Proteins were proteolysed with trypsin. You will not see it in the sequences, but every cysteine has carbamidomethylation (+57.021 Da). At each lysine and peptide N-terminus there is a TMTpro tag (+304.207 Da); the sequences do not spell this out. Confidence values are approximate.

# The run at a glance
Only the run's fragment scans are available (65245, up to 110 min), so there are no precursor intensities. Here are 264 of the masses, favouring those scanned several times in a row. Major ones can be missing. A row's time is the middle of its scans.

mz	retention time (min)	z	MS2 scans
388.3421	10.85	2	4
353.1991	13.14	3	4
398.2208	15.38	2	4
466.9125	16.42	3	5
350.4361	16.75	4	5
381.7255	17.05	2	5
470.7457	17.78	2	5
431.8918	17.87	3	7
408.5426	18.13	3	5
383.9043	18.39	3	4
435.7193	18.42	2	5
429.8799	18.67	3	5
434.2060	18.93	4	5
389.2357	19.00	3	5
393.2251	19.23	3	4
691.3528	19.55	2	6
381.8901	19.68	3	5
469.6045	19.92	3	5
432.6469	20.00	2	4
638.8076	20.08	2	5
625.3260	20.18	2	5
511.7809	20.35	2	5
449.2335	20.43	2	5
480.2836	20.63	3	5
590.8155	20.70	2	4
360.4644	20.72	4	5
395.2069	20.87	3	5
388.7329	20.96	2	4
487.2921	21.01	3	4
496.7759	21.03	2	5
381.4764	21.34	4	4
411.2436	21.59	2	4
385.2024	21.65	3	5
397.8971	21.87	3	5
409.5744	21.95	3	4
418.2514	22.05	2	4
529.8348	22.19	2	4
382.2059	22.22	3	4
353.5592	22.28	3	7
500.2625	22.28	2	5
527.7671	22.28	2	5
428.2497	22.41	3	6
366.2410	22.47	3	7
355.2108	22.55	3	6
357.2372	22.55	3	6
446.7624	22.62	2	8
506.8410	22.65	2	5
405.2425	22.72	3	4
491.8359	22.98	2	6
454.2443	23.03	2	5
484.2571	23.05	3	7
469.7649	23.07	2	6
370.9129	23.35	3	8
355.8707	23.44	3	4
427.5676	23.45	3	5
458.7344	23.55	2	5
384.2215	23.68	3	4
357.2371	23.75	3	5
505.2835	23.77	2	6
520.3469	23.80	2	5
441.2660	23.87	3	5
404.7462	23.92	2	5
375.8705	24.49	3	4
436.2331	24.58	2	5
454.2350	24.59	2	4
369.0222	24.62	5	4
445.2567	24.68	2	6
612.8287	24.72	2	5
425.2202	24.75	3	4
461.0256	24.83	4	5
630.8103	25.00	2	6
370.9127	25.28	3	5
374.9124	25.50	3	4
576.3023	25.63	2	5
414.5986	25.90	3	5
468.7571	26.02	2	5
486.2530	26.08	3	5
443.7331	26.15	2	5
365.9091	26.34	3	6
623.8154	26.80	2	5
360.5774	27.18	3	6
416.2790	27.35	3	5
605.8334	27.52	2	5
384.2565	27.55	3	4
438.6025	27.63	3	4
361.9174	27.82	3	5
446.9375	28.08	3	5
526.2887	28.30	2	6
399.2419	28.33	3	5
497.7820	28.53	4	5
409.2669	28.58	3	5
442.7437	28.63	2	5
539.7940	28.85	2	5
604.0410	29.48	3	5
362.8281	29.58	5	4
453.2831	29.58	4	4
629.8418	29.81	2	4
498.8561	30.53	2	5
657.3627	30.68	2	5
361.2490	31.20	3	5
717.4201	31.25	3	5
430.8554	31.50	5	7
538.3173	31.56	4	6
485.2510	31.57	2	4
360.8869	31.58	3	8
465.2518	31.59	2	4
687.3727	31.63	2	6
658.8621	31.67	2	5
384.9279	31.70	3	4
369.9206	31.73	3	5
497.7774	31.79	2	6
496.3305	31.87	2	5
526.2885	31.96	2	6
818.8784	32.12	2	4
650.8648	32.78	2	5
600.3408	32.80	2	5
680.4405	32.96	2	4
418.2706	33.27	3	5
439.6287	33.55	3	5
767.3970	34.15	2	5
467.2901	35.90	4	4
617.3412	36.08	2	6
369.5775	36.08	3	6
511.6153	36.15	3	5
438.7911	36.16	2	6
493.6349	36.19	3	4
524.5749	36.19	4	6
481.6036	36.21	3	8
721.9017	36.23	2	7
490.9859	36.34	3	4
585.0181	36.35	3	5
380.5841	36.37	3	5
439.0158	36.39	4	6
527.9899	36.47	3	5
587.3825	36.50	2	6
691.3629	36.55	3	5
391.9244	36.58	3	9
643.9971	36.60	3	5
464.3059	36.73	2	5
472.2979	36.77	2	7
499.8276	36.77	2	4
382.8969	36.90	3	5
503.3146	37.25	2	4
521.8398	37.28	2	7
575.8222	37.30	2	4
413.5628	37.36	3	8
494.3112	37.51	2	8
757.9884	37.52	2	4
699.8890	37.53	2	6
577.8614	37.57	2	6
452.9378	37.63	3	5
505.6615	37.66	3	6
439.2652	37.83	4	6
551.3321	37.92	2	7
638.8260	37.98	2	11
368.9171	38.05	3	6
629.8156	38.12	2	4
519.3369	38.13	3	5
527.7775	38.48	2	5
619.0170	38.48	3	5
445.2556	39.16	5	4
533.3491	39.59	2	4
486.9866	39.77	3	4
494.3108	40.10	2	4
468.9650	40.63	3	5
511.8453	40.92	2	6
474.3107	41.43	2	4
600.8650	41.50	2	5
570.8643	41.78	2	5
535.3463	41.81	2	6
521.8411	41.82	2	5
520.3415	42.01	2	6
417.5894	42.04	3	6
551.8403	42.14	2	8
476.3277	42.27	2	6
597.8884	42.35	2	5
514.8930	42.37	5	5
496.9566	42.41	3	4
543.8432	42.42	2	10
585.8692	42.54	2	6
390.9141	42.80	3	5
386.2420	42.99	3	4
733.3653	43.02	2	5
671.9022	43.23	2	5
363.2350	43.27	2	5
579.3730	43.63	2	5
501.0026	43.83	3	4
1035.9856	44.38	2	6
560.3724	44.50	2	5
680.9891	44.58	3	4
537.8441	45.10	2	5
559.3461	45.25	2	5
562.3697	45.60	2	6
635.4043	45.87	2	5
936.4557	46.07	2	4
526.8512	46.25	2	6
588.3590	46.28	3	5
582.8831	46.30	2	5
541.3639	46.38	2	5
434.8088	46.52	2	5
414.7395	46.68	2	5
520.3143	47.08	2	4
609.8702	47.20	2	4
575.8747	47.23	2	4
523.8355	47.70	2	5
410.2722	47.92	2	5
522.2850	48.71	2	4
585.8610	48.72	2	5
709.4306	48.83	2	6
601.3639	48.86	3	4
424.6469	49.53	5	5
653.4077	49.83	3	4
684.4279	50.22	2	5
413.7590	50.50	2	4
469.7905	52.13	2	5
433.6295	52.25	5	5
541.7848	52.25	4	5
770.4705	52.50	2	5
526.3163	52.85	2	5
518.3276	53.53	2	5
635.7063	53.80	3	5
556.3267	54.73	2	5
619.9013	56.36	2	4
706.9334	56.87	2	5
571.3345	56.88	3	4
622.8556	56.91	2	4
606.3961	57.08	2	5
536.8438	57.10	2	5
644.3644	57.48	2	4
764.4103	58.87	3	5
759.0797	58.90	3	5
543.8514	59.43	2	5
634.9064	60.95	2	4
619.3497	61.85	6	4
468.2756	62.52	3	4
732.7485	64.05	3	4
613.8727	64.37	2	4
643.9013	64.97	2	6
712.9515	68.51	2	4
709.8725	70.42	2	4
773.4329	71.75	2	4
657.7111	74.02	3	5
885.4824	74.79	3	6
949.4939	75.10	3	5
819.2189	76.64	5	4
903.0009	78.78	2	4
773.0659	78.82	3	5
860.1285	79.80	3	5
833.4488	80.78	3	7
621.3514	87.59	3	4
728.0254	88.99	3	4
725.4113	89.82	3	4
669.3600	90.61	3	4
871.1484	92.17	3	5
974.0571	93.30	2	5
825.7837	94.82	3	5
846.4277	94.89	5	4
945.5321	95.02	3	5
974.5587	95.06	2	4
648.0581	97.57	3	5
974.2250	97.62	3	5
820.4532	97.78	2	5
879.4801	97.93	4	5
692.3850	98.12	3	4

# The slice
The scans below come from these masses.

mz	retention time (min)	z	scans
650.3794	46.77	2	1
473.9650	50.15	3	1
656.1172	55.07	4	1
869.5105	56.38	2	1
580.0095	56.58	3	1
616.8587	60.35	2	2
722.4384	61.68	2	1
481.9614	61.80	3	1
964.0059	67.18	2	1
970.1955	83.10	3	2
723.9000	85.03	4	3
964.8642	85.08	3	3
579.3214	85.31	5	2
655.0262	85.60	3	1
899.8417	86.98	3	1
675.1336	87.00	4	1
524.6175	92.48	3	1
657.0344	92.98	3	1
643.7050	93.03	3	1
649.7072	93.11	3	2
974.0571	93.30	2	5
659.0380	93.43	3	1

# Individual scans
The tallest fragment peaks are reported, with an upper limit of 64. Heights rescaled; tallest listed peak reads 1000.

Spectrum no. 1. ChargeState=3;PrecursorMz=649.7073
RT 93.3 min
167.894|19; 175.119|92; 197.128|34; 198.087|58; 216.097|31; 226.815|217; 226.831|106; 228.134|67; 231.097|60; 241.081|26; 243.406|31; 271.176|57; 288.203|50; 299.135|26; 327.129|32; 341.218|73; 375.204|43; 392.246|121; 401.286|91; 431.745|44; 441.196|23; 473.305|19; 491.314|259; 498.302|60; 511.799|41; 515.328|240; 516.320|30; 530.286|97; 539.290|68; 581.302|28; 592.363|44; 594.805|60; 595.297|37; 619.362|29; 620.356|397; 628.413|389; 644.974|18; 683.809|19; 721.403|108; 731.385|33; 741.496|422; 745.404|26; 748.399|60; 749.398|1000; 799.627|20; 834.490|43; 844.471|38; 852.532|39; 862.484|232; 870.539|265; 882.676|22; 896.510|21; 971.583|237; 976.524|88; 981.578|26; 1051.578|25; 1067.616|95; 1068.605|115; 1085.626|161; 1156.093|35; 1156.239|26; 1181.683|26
Explained peaks: y_1 175.119; int NT-H2O 198.087; int NT 216.097; int LN 228.134; int TE 231.097; y_2-NH3 271.176; y_2 288.203; int LLN 341.218; b_1 392.246; y_3 401.286; b_2-H2O 473.305; b_2 491.314; y_4-NH3 498.302; y_4 515.328; a_3 592.363; b_3 620.356; y_5 628.413; a_4 721.403; b_4-H2O 731.385; y_6 741.496; b_4 749.398; a_5 834.490; b_5-H2O 844.471; y_7-H2O 852.532; b_5 862.484; y_7 870.539; y_8 971.583; b_6 976.524; y_9-H2O 1067.616; y_9-NH3 1068.605; y_9 1085.626; y_10-NH3 1181.683
Top hit: SVEELNTELLNLLR, probability 99%

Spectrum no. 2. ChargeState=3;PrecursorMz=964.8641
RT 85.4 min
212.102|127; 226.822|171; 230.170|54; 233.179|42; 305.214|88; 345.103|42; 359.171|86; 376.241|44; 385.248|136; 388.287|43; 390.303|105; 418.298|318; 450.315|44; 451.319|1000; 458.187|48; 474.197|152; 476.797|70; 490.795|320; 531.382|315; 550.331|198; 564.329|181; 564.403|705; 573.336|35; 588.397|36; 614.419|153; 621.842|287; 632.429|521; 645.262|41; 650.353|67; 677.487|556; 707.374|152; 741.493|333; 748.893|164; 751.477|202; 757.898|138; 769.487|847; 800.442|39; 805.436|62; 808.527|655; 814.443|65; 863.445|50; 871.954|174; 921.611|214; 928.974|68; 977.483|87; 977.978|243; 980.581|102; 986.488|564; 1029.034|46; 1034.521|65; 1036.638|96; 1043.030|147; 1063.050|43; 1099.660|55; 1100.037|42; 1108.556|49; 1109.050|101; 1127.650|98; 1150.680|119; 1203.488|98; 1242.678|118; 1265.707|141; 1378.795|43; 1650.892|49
Explained peaks: int PN 212.102; cleaved tag 305.214; int DND 345.103; int PNF 359.171; b_4-H2O++ 376.241; b_4++ 385.248; a_1 390.303; b_1 418.298; y_1 451.319; int LDND 458.187; int PNFN[+0.9840] 474.197; b_6++ 490.795; b_2 531.382; b_7++ 564.329; y_2 564.403; b_3-H2O 614.419; b_8++ 621.842; b_3 632.429; int PNFN[+0.9840]GN 645.262; b_9++ 650.353; y_3 677.487; b_10++ 707.374; a_4 741.493; b_11-H2O++ 748.893; b_4-H2O 751.477; b_11++ 757.898; b_4 769.487; b_12-H2O++ 805.436; y_4 808.527; b_12++ 814.443; b_13-NH3++ 863.445; b_13++ 871.954; y_5 921.611; b_14++ 928.974; b_15-H2O++ 977.483; b_15-NH3++ 977.978; b_6 980.581; b_15++ 986.488; b_16-NH3++ 1034.521; y_6 1036.638; b_16++ 1043.030; a_7 1099.660; b_17-NH3++ 1100.037; b_17++ 1108.556; b_17++ isotope 1109.050; b_7 1127.650; y_7 1150.680; b_8 1242.678; y_8 1265.707; y_9 1378.795; y_12 1650.892
Top hit: IITHPNFN[+0.9840]GNTLDNDIMLIK, probability 99%

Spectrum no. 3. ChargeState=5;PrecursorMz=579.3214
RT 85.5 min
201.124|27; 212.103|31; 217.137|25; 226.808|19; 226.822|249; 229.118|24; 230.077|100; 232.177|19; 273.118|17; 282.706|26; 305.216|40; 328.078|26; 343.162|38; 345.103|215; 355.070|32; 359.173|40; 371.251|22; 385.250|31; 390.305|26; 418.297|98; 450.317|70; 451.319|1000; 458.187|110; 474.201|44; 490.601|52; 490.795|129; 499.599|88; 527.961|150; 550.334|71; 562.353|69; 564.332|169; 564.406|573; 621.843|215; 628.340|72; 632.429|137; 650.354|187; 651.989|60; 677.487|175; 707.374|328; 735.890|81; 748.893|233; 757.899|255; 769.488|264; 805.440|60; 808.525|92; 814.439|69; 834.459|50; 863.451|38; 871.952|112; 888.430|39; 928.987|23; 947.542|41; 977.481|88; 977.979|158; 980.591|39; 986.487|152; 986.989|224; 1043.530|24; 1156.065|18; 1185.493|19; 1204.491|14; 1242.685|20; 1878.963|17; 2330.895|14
Same neutral mass as scan 2, at another charge and at about the same time. Recurring here: scan 2's b_11++, b_12++, b_13++, b_15++, y_1, y_2, y_3 and y_4.
Explained peaks: int LD-CO 201.124; int PN 212.103; int LD 229.118; int DN 230.077; int GNT 273.118; y_2++ 282.706; cleaved tag 305.216; int LDN 343.162; int DND 345.103; int PNF 359.173; b_4++ 385.250; a_1 390.305; b_1 418.297; y_1 451.319; int LDND 458.187; int PNFN[+0.9840] 474.201; b_6++ 490.795; b_7++ 564.332; y_2 564.406; b_8++ 621.843; b_3 632.429; b_9++ 650.354; y_3 677.487; b_10++ 707.374; b_11-H2O++ 748.893; b_11++ 757.899; b_4 769.488; b_12-H2O++ 805.440; y_4 808.525; b_12++ 814.439; b_13++ 871.952; b_15-H2O++ 977.481; b_15-NH3++ 977.979; b_6 980.591; b_15++ 986.487; b_15++ isotope 986.989; b_8 1242.685
Top hit: IITHPNFN[+0.9840]GNTLDNDIMLIK, probability 99%

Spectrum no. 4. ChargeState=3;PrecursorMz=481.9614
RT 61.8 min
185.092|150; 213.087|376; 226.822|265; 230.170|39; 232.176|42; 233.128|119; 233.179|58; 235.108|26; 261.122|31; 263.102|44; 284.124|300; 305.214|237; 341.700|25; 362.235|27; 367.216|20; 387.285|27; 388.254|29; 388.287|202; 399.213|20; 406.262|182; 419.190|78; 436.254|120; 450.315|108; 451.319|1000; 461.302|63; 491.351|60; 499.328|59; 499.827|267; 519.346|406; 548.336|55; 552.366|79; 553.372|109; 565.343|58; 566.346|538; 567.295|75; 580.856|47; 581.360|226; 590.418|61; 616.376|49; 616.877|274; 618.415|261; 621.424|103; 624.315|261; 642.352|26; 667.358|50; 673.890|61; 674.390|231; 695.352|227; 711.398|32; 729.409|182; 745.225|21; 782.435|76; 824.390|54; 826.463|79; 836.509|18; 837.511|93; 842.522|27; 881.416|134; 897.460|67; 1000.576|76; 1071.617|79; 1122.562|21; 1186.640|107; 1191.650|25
Explained peaks: cleaved tag 305.214; b_1 406.262; y_1 451.319; a_2 491.351; b_2 519.346; y_2-H2O 548.336; y_2 566.346; a_3 590.418; b_3 618.415; y_3-H2O 711.398; y_3 729.409; y_4 826.463
Top hit: TLVPYDK, probability 99%
Probably mixed in: MMGAEGLK, 3+, precursor 482.28. Ions: b_2 567.295; y_3 621.424; b_3 624.315; b_4 695.352; b_6 881.416

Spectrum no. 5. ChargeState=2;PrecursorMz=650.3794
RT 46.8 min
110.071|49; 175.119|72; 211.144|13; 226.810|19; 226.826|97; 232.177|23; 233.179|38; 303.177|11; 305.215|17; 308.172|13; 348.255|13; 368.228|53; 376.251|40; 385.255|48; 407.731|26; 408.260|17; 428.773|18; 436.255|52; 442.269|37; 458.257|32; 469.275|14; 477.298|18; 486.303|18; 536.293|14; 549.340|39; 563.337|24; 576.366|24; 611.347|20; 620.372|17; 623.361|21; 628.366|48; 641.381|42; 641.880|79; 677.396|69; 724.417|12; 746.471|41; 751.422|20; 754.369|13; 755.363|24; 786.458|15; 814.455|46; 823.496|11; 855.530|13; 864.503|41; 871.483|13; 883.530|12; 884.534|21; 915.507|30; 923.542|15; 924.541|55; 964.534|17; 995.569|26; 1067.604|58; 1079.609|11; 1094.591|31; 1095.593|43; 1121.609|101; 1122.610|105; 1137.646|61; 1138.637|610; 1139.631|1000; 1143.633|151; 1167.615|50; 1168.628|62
Explained peaks: imm(H) 110.071; y_1 175.119; y_5-H2O++ 303.177; cleaved tag 305.215; y_3-NH3 368.228; y_3 385.255; b_4++ 407.731; a_1 408.260; b_1 436.255; b_5++ 458.257; y_4-NH3 469.275; y_4 486.303; b_2 549.340; y_5 623.361; b_3 677.396; y_6 751.422; a_4 786.458; b_4 814.455; y_7 864.503; b_5 915.507
Top hit: MLQHTPIR, probability 99%
Probably mixed in: ATVLGHIQR, 2+, precursor 649.89. Ions: b_2 477.298; b_3 576.366; b_5 746.471; b_6 883.530; y_8 923.542

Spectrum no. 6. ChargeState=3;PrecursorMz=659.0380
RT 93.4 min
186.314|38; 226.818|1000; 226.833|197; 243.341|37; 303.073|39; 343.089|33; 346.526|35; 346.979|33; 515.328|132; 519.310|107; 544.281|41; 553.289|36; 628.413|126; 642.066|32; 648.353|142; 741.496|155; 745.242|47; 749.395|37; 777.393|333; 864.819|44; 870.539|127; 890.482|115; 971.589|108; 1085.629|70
Against scan 1, the neutral mass is about 27.99 Da heavier. Shared peaks include that scan's y_4, y_5, y_6, y_7, y_8 and y_9. Moved by the same mass: that scan's b_2 to 519.310, b_3 to 648.353, b_4 to 777.393, b_5 to 890.482.
Explained peaks: y_4 515.328; b_2 519.310; y_5 628.413; b_3 648.353; y_6 741.496; a_4 749.395; b_4 777.393; y_7 870.539; b_5 890.482; y_8 971.589; y_9 1085.629
Top hit: S[+27.9949]VEELNTELLNLLR, probability 90%

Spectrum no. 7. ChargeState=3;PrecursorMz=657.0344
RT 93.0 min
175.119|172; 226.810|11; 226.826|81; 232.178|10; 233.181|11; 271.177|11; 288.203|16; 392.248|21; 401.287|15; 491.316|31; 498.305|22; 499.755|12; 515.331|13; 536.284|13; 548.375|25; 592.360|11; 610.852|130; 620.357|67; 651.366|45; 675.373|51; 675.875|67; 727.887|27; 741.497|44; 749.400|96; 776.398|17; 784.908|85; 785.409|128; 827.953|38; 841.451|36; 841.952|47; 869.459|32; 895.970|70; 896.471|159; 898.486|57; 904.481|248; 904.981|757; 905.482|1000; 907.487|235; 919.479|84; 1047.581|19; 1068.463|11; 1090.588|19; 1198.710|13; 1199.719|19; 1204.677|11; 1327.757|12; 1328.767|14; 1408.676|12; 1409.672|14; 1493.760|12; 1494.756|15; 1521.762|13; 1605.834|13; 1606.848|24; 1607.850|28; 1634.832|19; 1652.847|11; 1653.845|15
Compared with scan 1, this peptide measures about 21.98 Da heavier. Shared peaks include scan 1's b_2, b_3, b_4, y_1, y_2, y_3, y_4 and y_6.
Explained peaks: y_1 175.119; y_2-NH3 271.177; y_2 288.203; b_1 392.248; y_3 401.287; b_2 491.316; y_4-NH3 498.305; y_4 515.331; a_3 592.360; y_10++ 610.852; b_3 620.357; y_11++ 675.373; y_11++ isotope 675.875; y_6 741.497; b_4 749.400; y_9-NH3 1090.588
Top hit: SVEELNTELLNLLR with a sodium ion in place of a proton (+21.982 Da); the site is not settled, probability 90%

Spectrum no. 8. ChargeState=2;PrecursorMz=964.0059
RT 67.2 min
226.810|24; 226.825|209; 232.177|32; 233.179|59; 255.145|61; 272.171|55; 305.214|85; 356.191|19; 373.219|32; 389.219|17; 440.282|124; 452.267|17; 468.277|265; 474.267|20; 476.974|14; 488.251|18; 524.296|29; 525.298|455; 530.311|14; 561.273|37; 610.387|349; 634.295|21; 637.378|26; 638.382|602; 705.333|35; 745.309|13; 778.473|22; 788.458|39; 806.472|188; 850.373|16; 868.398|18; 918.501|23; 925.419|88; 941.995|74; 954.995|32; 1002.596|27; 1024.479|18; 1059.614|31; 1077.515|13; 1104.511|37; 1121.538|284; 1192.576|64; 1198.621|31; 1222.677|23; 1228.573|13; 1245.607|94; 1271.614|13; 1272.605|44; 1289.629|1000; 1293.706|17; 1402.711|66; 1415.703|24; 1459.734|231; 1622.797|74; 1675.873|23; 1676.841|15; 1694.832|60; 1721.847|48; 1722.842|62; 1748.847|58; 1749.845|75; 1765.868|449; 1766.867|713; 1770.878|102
Explained peaks: y_2-NH3 255.145; y_2 272.171; cleaved tag 305.214; y_3-NH3 356.191; y_3 373.219; a_1 440.282; b_1 468.277; y_4 474.267; int PVGYA 488.251; b_2 525.298; y_10++ 561.273; a_3 610.387; y_5 634.295; b_3 638.382; y_6 705.333; a_5 778.473; b_5-H2O 788.458; b_5 806.472; y_7 868.398; y_8 925.419; precursor-H2O++ 954.995; b_7 1002.596; y_9 1024.479; b_8 1059.614; y_10-NH3 1104.511; y_10 1121.538; y_11 1192.576; b_9 1222.677; y_12-H2O 1271.614; y_12-NH3 1272.605; y_12 1289.629; b_10 1293.706; y_13 1402.711; y_14 1459.734
Top hit: YGLPAPVGYACTTPR, probability 99%

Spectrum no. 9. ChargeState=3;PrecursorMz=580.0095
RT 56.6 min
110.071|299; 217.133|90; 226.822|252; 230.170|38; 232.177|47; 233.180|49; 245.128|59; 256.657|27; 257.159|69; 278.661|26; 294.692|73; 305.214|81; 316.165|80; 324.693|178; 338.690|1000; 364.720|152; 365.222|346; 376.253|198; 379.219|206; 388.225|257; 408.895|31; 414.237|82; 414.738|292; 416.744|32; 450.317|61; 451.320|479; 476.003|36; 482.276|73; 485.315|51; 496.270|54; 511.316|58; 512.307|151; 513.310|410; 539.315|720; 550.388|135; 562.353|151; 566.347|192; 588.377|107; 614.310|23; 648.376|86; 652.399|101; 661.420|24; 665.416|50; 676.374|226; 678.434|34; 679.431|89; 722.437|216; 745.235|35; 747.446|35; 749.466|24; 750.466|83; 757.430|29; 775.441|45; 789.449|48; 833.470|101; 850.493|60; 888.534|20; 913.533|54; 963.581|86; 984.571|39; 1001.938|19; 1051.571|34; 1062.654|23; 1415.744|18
Explained peaks: imm(H) 110.071; cleaved tag 305.214; b_3++ 338.690; b_1 376.253; b_4-H2O++ 379.219; b_4++ 388.225; y_5-H2O++ 416.744; y_1 451.320; a_2 511.316; b_2 539.315; y_2 566.347; a_3 648.376; y_3 665.416; b_3 676.374; y_4 722.437; a_4 747.446; b_4-H2O 757.430; b_4 775.441; y_5-NH3 833.470; y_5 850.493; b_5 888.534; y_6 963.581; y_7 1062.654
Top hit: AYHVLQGVDK, probability 99%
Probably mixed in: AHPFAYAEVK, 3+, precursor 581.00. Ions: b_2 513.310; y_2 550.388; y_3 679.431; y_4 750.466; y_5 913.533; y_6 984.571

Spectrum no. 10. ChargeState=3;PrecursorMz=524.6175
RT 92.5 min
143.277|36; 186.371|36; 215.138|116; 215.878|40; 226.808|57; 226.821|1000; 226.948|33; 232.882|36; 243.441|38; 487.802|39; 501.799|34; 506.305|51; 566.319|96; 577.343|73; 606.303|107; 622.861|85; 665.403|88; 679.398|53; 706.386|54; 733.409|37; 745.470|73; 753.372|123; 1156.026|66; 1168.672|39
Explained peaks: y_4 506.305; y_5 577.343; b_3 606.303; y_6 706.386; b_4 753.372
Top hit: ADDFIEALFAR, probability 99%

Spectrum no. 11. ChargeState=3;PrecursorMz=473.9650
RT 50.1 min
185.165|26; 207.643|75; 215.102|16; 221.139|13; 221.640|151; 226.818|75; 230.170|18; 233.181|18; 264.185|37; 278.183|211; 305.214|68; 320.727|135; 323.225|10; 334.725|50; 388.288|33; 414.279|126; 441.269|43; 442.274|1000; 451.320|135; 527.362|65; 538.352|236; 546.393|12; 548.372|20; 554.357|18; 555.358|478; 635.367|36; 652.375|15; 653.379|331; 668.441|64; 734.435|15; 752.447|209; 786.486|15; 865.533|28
Explained peaks: int VD 215.102; b_1++ 221.640; b_2++ 278.183; cleaved tag 305.214; b_3++ 334.725; a_1 414.279; int LIVD 441.269; b_1 442.274; y_1 451.320; a_2 527.362; y_2 538.352; b_2 555.358; y_3-H2O 635.367; y_3 653.379; b_3 668.441; y_4-H2O 734.435; y_4 752.447; y_5 865.533
Top hit: HLIVDSK, probability 99%

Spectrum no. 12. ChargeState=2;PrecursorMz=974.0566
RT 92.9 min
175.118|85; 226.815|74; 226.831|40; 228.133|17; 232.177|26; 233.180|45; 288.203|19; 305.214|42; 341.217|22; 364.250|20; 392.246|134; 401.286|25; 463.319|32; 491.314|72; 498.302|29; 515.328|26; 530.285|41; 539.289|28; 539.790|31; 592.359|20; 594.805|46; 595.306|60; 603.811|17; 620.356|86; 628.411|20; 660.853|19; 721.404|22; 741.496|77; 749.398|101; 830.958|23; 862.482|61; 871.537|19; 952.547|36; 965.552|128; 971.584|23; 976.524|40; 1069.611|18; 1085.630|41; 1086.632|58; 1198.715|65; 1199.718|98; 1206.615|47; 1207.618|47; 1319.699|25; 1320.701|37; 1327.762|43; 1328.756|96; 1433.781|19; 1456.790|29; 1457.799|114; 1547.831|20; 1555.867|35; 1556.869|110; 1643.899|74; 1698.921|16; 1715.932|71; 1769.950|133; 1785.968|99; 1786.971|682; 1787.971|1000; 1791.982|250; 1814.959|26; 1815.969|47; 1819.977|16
Same neutral mass as scan 1, in a different charge state and at about the same time. The peaks in common include that scan's y_1, y_2, y_3, y_4, y_5, y_6, y_8 and y_9.
Explained peaks: y_1 175.118; y_2 288.203; cleaved tag 305.214; int LLN 341.217; a_1 364.250; b_1 392.246; y_3 401.286; a_2 463.319; b_2 491.314; y_4-NH3 498.302; y_4 515.328; a_3 592.359; b_3 620.356; y_5 628.411; a_4 721.404; y_6 741.496; b_4 749.398; b_5 862.482; y_8 971.584; b_6 976.524; y_9 1085.630; y_10 1198.715; b_8 1206.615; b_8 isotope 1207.618; b_9 1319.699; b_9 isotope 1320.701; y_11 1327.762; y_12 1456.790; y_13 1555.867
Top hit: SVEELNTELLNLLR, probability 99%

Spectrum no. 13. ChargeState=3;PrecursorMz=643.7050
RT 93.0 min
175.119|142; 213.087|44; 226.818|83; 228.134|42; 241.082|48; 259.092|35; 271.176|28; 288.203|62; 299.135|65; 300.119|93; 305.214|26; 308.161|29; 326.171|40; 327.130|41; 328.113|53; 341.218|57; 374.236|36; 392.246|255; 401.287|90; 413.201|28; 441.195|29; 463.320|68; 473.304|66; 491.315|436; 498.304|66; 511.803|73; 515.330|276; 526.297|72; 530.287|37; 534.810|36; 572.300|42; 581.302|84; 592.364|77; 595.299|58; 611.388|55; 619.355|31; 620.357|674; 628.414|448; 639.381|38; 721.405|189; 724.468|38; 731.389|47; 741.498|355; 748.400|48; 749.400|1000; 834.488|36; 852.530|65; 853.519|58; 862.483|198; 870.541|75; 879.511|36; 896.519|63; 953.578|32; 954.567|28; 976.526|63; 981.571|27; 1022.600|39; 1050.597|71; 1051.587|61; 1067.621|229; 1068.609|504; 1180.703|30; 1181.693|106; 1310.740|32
Compared with scan 12, this peptide measures about 18.01 Da lighter. The peaks in common include that scan's b_5, b_6, y_1, y_2, y_3, y_4, y_5 and y_6. Moved by the same mass: scan 12's y_8 to 953.578, y_9 to 1067.621, y_10 to 1180.703.
Explained peaks: y_1 175.119; int T[-18.0106]E 213.087; int LN 228.134; int EE-H2O 241.082; int EE 259.092; y_2-NH3 271.176; y_2 288.203; cleaved tag 305.214; int T[-18.0106]EL-H2O 308.161; int T[-18.0106]EL 326.171; int NT[-18.0106]E 327.130; int LLN 341.218; b_1 392.246; y_3 401.287; a_2 463.320; b_2-H2O 473.304; b_2 491.315; y_4-NH3 498.304; y_4 515.330; a_3 592.364; y_5-NH3 611.388; b_3 620.357; y_5 628.414; a_4 721.405; y_6-NH3 724.468; b_4-H2O 731.389; y_6 741.498; b_4 749.400; a_5 834.488; y_7-H2O 852.530; y_7-NH3 853.519; b_5 862.483; y_7 870.541; y_8 953.578; b_6 976.526; y_9-NH3 1050.597; y_9 1067.621; y_10 1180.703
Top hit: SVEELNT[-18.0106]ELLNLLR, probability 90%

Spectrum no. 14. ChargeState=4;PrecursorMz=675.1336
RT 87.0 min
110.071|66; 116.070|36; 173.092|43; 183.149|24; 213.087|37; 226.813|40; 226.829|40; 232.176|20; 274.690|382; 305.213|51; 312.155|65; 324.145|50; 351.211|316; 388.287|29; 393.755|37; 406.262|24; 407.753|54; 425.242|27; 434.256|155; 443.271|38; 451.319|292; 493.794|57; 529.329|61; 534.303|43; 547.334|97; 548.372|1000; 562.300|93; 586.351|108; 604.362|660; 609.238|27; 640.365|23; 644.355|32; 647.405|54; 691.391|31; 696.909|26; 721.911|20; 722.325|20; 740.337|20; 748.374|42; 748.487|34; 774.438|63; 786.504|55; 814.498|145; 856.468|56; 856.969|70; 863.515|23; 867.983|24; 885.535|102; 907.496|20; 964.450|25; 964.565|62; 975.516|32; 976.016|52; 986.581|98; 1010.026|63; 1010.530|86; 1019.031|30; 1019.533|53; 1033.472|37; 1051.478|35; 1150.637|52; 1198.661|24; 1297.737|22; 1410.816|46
Explained peaks: imm(H) 110.071; int AT 173.092; int PD 213.087; y_2++ 274.690; cleaved tag 305.213; int PDV 312.155; int HW 324.145; a_1 406.262; int PDVL 425.242; b_1 434.256; y_1 451.319; b_2-H2O 529.329; y_2 548.372; int PDVLH 562.300; b_3-H2O 586.351; b_3 604.362; y_8++ 644.355; int PDVLHW 748.374; y_4 748.487; b_12++ 774.438; a_5 786.504; b_5 814.498; y_12++ 856.468; y_12++ isotope 856.969; y_5 863.515; b_6 885.535; y_6 964.565; b_15++ 975.516; b_15++ isotope 976.016; b_7 986.581; b_16-H2O++ 1010.026; b_16-H2O++ isotope 1010.530; b_16++ 1019.031; b_16++ isotope 1019.533; y_7 1150.637; b_9 1198.661; b_10 1297.737; b_11 1410.816
Top hit: EIGPLATPDVLHWTDSLPK, probability 99%

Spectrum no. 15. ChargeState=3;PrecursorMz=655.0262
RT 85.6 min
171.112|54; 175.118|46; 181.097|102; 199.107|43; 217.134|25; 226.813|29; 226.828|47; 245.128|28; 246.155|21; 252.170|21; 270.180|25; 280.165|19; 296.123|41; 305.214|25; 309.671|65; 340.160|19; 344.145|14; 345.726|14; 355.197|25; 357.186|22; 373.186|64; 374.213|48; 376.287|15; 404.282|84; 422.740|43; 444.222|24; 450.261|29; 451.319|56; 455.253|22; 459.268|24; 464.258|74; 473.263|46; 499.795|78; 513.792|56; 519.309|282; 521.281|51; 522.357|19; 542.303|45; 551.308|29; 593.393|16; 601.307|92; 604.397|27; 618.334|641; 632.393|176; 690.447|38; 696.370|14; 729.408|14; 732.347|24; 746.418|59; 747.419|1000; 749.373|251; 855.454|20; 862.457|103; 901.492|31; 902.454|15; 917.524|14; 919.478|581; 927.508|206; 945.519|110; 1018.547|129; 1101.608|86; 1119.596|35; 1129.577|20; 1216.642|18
Explained peaks: int GL 171.112; y_1 175.118; int PT-H2O 181.097; int PT 199.107; int PF-CO 217.134; int PF 245.128; y_2 246.155; int VGL 270.180; cleaved tag 305.214; y_5++ 309.671; int DID 344.145; int PTVG 355.197; y_3-NH3 357.186; int PFQ 373.186; y_3 374.213; a_1 376.287; b_1 404.282; int PFQA 444.222; b_2 519.309; y_4 521.281; y_5-NH3 601.307; a_3 604.397; y_5 618.334; b_3 632.393; b_4-H2O 729.408; y_6-NH3 732.347; b_4 747.419; y_6 749.373; y_7 862.457; y_8-NH3 902.454; a_6 917.524; y_8 919.478; b_6-H2O 927.508; b_6 945.519; y_9 1018.547; b_8 1101.608; y_10 1119.596; y_11 1216.642
Top hit: VDIDPTVGLMPFQAR, probability 99%

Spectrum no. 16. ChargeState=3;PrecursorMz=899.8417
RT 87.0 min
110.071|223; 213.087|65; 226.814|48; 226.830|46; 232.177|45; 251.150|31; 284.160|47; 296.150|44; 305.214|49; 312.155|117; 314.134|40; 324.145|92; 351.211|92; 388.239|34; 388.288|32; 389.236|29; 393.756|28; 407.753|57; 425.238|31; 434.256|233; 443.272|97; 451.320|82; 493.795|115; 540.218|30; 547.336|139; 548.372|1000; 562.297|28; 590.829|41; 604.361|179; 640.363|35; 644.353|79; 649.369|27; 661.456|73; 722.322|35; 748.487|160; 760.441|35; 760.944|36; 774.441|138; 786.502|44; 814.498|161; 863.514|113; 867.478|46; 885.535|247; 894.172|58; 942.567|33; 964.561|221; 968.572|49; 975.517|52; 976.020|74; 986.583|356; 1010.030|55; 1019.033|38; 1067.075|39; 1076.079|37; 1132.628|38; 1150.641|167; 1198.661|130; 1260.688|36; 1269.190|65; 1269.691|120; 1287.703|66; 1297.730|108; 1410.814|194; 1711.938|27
Same neutral mass as scan 14, in a different charge state and at about the same time. Shared peaks include scan 14's b_16++, y_1, y_2, y_4, y_5, y_6, y_7 and y_8++.
Explained peaks: imm(H) 110.071; int PD 213.087; int LH 251.150; int HW-CO 296.150; cleaved tag 305.214; int PDV 312.155; int TPD 314.134; int HW 324.145; int PDVL 425.238; b_1 434.256; y_1 451.320; int HWTD 540.218; b_2 547.336; y_2 548.372; int PDVLH 562.297; b_3 604.361; y_8++ 644.353; y_3 661.456; y_4 748.487; b_12++ 774.441; a_5 786.502; b_5 814.498; y_5 863.514; b_13++ 867.478; b_6 885.535; precursor-NH3+++ 894.172; y_6 964.561; b_7-H2O 968.572; b_15++ 975.517; b_15++ isotope 976.020; b_7 986.583; b_16-H2O++ 1010.030; b_16++ 1019.033; y_18++ 1132.628; y_7 1150.641; b_9 1198.661; y_8-H2O 1269.691; y_8 1287.703; b_10 1297.730; b_11 1410.814; y_12 1711.938
Top hit: EIGPLATPDVLHWTDSLPK, probability 99%

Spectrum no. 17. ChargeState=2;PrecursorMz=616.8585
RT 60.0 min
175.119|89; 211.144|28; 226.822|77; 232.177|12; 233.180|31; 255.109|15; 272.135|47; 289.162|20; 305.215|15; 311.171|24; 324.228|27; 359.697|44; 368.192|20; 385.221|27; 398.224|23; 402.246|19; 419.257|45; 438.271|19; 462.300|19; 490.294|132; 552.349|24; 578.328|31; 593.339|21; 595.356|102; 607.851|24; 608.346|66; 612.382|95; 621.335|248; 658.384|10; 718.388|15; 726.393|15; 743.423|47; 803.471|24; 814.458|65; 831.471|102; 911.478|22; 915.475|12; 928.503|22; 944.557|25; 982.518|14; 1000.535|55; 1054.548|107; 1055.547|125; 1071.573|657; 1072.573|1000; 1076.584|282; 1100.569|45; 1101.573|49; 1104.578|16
Explained peaks: y_1 175.119; y_2-NH3 272.135; y_2 289.162; cleaved tag 305.215; int PLL 324.228; y_3-NH3 385.221; y_3 402.246; b_1 419.257; int PLLN 438.271; a_2 462.300; b_2 490.294; a_3 593.339; y_5-NH3 595.356; precursor-H2O++ 607.851; precursor-NH3++ 608.346; y_5 612.382; b_3 621.335; b_4 718.388; y_6-NH3 726.393; y_6 743.423; a_5 803.471; y_7 814.458; b_5 831.471; b_6 944.557
Top hit: NAMPLLNR, probability 99%

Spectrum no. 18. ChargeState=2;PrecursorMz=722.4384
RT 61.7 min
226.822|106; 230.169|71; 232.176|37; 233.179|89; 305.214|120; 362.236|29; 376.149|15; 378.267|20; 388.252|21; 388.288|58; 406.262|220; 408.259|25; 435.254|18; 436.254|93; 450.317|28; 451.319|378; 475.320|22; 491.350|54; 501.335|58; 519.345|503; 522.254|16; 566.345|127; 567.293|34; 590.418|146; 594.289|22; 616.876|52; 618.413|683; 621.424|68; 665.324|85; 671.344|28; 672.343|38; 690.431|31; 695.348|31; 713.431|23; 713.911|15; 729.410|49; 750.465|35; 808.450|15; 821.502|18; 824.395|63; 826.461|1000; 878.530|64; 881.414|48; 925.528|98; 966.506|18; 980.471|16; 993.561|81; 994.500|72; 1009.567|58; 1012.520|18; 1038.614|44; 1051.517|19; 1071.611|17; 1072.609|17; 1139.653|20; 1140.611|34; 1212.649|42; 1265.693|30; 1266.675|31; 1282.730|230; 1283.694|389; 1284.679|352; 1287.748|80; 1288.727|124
The same neutral mass as scan 4, at another charge and at about the same time. Shared peaks include scan 4's b_1, b_2, b_3, y_1, y_2, y_3 and y_4.
Explained peaks: cleaved tag 305.214; int PYD 376.149; a_1 378.267; b_1 406.262; y_1 451.319; a_2 491.350; b_2-H2O 501.335; b_2 519.345; y_2 566.345; a_3 590.418; b_3 618.413; precursor-H2O++ 713.431; y_3 729.410; y_4-H2O 808.450; y_4 826.461; b_5 878.530; y_5 925.528; b_6 993.561; y_6 1038.614
Top hit: TLVPYDK, probability 99%
Probably mixed in: MMGAEGLK, 2+, precursor 722.91. Ions: b_2 567.293; y_3 621.424; y_4 750.465; y_5 821.502; b_5 824.395; b_6 881.414; b_7 994.500; y_7 1009.567

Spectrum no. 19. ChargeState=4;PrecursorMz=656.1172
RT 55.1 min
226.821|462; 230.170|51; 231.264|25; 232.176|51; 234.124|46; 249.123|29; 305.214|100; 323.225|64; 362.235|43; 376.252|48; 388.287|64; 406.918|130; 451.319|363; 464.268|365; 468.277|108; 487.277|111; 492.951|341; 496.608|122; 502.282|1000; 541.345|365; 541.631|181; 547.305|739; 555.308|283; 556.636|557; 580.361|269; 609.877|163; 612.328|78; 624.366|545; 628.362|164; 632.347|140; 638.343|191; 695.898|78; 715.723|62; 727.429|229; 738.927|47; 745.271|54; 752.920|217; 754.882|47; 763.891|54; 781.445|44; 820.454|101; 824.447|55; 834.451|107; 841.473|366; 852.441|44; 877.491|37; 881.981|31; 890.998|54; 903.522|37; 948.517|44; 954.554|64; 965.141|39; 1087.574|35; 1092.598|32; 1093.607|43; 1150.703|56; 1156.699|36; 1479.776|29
Explained peaks: cleaved tag 305.214; b_1 376.252; b_6+++ 406.918; y_1 451.319; b_8+++ 464.268; b_9+++ 502.282; b_5++ 541.345; b_10+++ 556.636; y_2 580.361; b_6++ 609.877; b_12+++ 632.347; b_8++ 695.898; y_3 727.429; b_9++ 752.920; y_4-NH3 824.447; b_10++ 834.451; y_4 841.473; b_11-H2O++ 881.981; b_11++ 890.998; y_5 954.554
Top hit: AKTTAHGDNYINFEK, probability 99%

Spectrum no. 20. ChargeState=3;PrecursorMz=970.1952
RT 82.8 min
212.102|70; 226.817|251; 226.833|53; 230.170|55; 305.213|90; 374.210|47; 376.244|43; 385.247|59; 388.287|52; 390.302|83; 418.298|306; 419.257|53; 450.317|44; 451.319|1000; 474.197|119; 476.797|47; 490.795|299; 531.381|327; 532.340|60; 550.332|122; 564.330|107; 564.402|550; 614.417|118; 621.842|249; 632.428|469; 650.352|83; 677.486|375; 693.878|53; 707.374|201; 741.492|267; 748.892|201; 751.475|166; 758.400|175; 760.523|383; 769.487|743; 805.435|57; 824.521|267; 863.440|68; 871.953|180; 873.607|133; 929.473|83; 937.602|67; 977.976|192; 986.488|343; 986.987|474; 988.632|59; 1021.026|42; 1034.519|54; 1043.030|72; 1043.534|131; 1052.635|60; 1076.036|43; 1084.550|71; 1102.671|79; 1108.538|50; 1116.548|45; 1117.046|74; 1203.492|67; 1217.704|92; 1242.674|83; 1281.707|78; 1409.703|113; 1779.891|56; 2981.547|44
Against scan 3, this peptide measures about 15.99 Da heavier. The peaks in common include scan 3's b_8++, b_9++, b_10++, b_13++, b_15++, y_1, y_2 and y_3. Shifted by that mass: that scan's y_4 to 824.521.
Explained peaks: int PN 212.102; cleaved tag 305.213; int IM[+15.9949]L 374.210; b_4-H2O++ 376.244; b_4++ 385.247; a_1 390.302; b_1 418.298; y_1 451.319; int PNFN[+0.9840] 474.197; b_6++ 490.795; b_2 531.381; b_7++ 564.330; y_2 564.402; b_3-H2O 614.417; b_8++ 621.842; b_3 632.428; b_9++ 650.352; y_3 677.486; b_10++ 707.374; a_4 741.492; b_11-H2O++ 748.892; b_4-H2O 751.475; y_4-CH4SO 760.523; b_4 769.487; y_11++ 805.435; y_4 824.521; b_13-NH3++ 863.440; b_13++ 871.953; y_5-CH4SO 873.607; y_5 937.602; b_15-NH3++ 977.976; b_15++ 986.488; b_15++ isotope 986.987; y_6-CH4SO 988.632; b_16-NH3++ 1034.519; b_16++ 1043.030; b_16++ isotope 1043.534; y_6 1052.635; y_7-CH4SO 1102.671; b_17++ 1116.548; b_17++ isotope 1117.046; y_8-CH4SO 1217.704; b_8 1242.674; y_8 1281.707
Top hit: IITHPNFN[+0.9840]GNTLDNDIM[+15.9949]LIK, probability 99%

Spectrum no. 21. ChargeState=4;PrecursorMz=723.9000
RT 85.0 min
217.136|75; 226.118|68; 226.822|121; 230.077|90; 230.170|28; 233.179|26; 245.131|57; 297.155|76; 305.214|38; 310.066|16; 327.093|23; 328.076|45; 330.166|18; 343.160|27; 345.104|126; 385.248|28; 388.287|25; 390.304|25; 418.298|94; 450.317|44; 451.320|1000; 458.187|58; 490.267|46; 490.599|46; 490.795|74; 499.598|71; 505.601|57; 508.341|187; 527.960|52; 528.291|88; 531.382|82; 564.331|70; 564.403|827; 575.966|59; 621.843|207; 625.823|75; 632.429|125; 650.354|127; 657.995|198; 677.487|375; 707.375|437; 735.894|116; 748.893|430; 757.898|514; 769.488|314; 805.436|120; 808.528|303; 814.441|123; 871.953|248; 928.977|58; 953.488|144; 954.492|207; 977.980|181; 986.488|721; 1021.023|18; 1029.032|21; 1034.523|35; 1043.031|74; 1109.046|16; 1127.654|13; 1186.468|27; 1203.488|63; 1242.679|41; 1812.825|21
Same neutral mass as scan 3, in a different charge state and at about the same time. The peaks in common include that scan's b_11++, b_12++, b_13++, b_15++, y_1, y_2, y_3 and y_4.
Explained peaks: int IM-CO 217.136; int DN 230.077; int IM 245.131; cleaved tag 305.214; int TLD 330.166; int LDN 343.160; int DND 345.104; b_4++ 385.248; a_1 390.304; b_1 418.298; y_1 451.320; int LDND 458.187; b_6++ 490.795; b_2 531.382; b_7++ 564.331; y_2 564.403; b_8++ 621.843; b_3 632.429; b_9++ 650.354; y_3 677.487; b_10++ 707.375; b_11-H2O++ 748.893; b_11++ 757.898; b_4 769.488; b_12-H2O++ 805.436; y_4 808.528; b_12++ 814.441; b_13++ 871.953; b_14++ 928.977; b_15-NH3++ 977.980; b_15++ 986.488; b_16-NH3++ 1034.523; b_16++ 1043.031; b_7 1127.654; b_8 1242.679
Top hit: IITHPNFN[+0.9840]GNTLDNDIMLIK, probability 99%

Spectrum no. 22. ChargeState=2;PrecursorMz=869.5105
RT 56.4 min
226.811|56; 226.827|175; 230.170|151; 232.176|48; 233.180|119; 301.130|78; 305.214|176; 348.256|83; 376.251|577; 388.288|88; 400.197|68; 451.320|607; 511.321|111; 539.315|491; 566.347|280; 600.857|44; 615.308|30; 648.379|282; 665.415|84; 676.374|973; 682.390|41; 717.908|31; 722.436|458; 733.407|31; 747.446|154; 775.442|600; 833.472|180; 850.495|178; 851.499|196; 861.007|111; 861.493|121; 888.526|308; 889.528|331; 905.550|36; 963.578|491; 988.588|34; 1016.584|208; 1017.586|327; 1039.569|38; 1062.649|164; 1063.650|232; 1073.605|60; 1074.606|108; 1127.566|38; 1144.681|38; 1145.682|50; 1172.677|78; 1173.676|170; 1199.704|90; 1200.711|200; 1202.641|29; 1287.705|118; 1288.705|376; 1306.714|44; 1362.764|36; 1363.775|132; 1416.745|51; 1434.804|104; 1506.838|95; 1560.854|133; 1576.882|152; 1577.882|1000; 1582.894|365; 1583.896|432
Same neutral mass as scan 9, at another charge and at about the same time. Recurring here: that scan's b_5, y_1, y_2, y_3, y_4, y_5, y_6 and y_7.
Explained peaks: int YH 301.130; cleaved tag 305.214; a_1 348.256; b_1 376.251; int YHV 400.197; y_1 451.320; a_2 511.321; b_2 539.315; y_2 566.347; a_3 648.379; y_3 665.415; b_3 676.374; y_4 722.436; a_4 747.446; b_4 775.442; y_5-NH3 833.472; y_5 850.495; b_5 888.526; b_5 isotope 889.528; y_6 963.578; a_6 988.588; b_6 1016.584; y_7 1062.649; b_7 1073.605; a_8 1144.681; a_8 isotope 1145.682; b_8 1172.677; y_8 1199.704; b_9 1287.705; y_9 1362.764
Top hit: AYHVLQGVDK, probability 99%

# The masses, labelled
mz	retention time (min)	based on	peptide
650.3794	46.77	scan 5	MLQHTPIR
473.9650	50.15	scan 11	HLIVDSK
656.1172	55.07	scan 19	AKTTAHGDNYINFEK
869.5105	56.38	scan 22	AYHVLQGVDK
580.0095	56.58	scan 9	AYHVLQGVDK
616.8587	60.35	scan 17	NAMPLLNR
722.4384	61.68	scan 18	TLVPYDK
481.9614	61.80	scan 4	TLVPYDK
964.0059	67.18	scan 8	YGLPAPVGYACTTPR
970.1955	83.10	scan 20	IITHPNFN[+0.9840]GNTLDNDIM[+15.9949]LIK
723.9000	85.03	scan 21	IITHPNFN[+0.9840]GNTLDNDIMLIK
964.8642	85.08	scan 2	IITHPNFN[+0.9840]GNTLDNDIMLIK
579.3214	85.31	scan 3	IITHPNFN[+0.9840]GNTLDNDIMLIK
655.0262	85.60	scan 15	VDIDPTVGLMPFQAR
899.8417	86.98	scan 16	EIGPLATPDVLHWTDSLPK
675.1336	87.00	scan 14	EIGPLATPDVLHWTDSLPK
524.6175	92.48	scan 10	ADDFIEALFAR
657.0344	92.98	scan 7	SVEELNTELLNLLR with a sodium ion in place of a proton (+21.982 Da) (unlocalised)
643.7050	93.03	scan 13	SVEELNT[-18.0106]ELLNLLR
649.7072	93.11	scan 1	SVEELNTELLNLLR
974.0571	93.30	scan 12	SVEELNTELLNLLR
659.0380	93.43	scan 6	S[+27.9949]VEELNTELLNLLR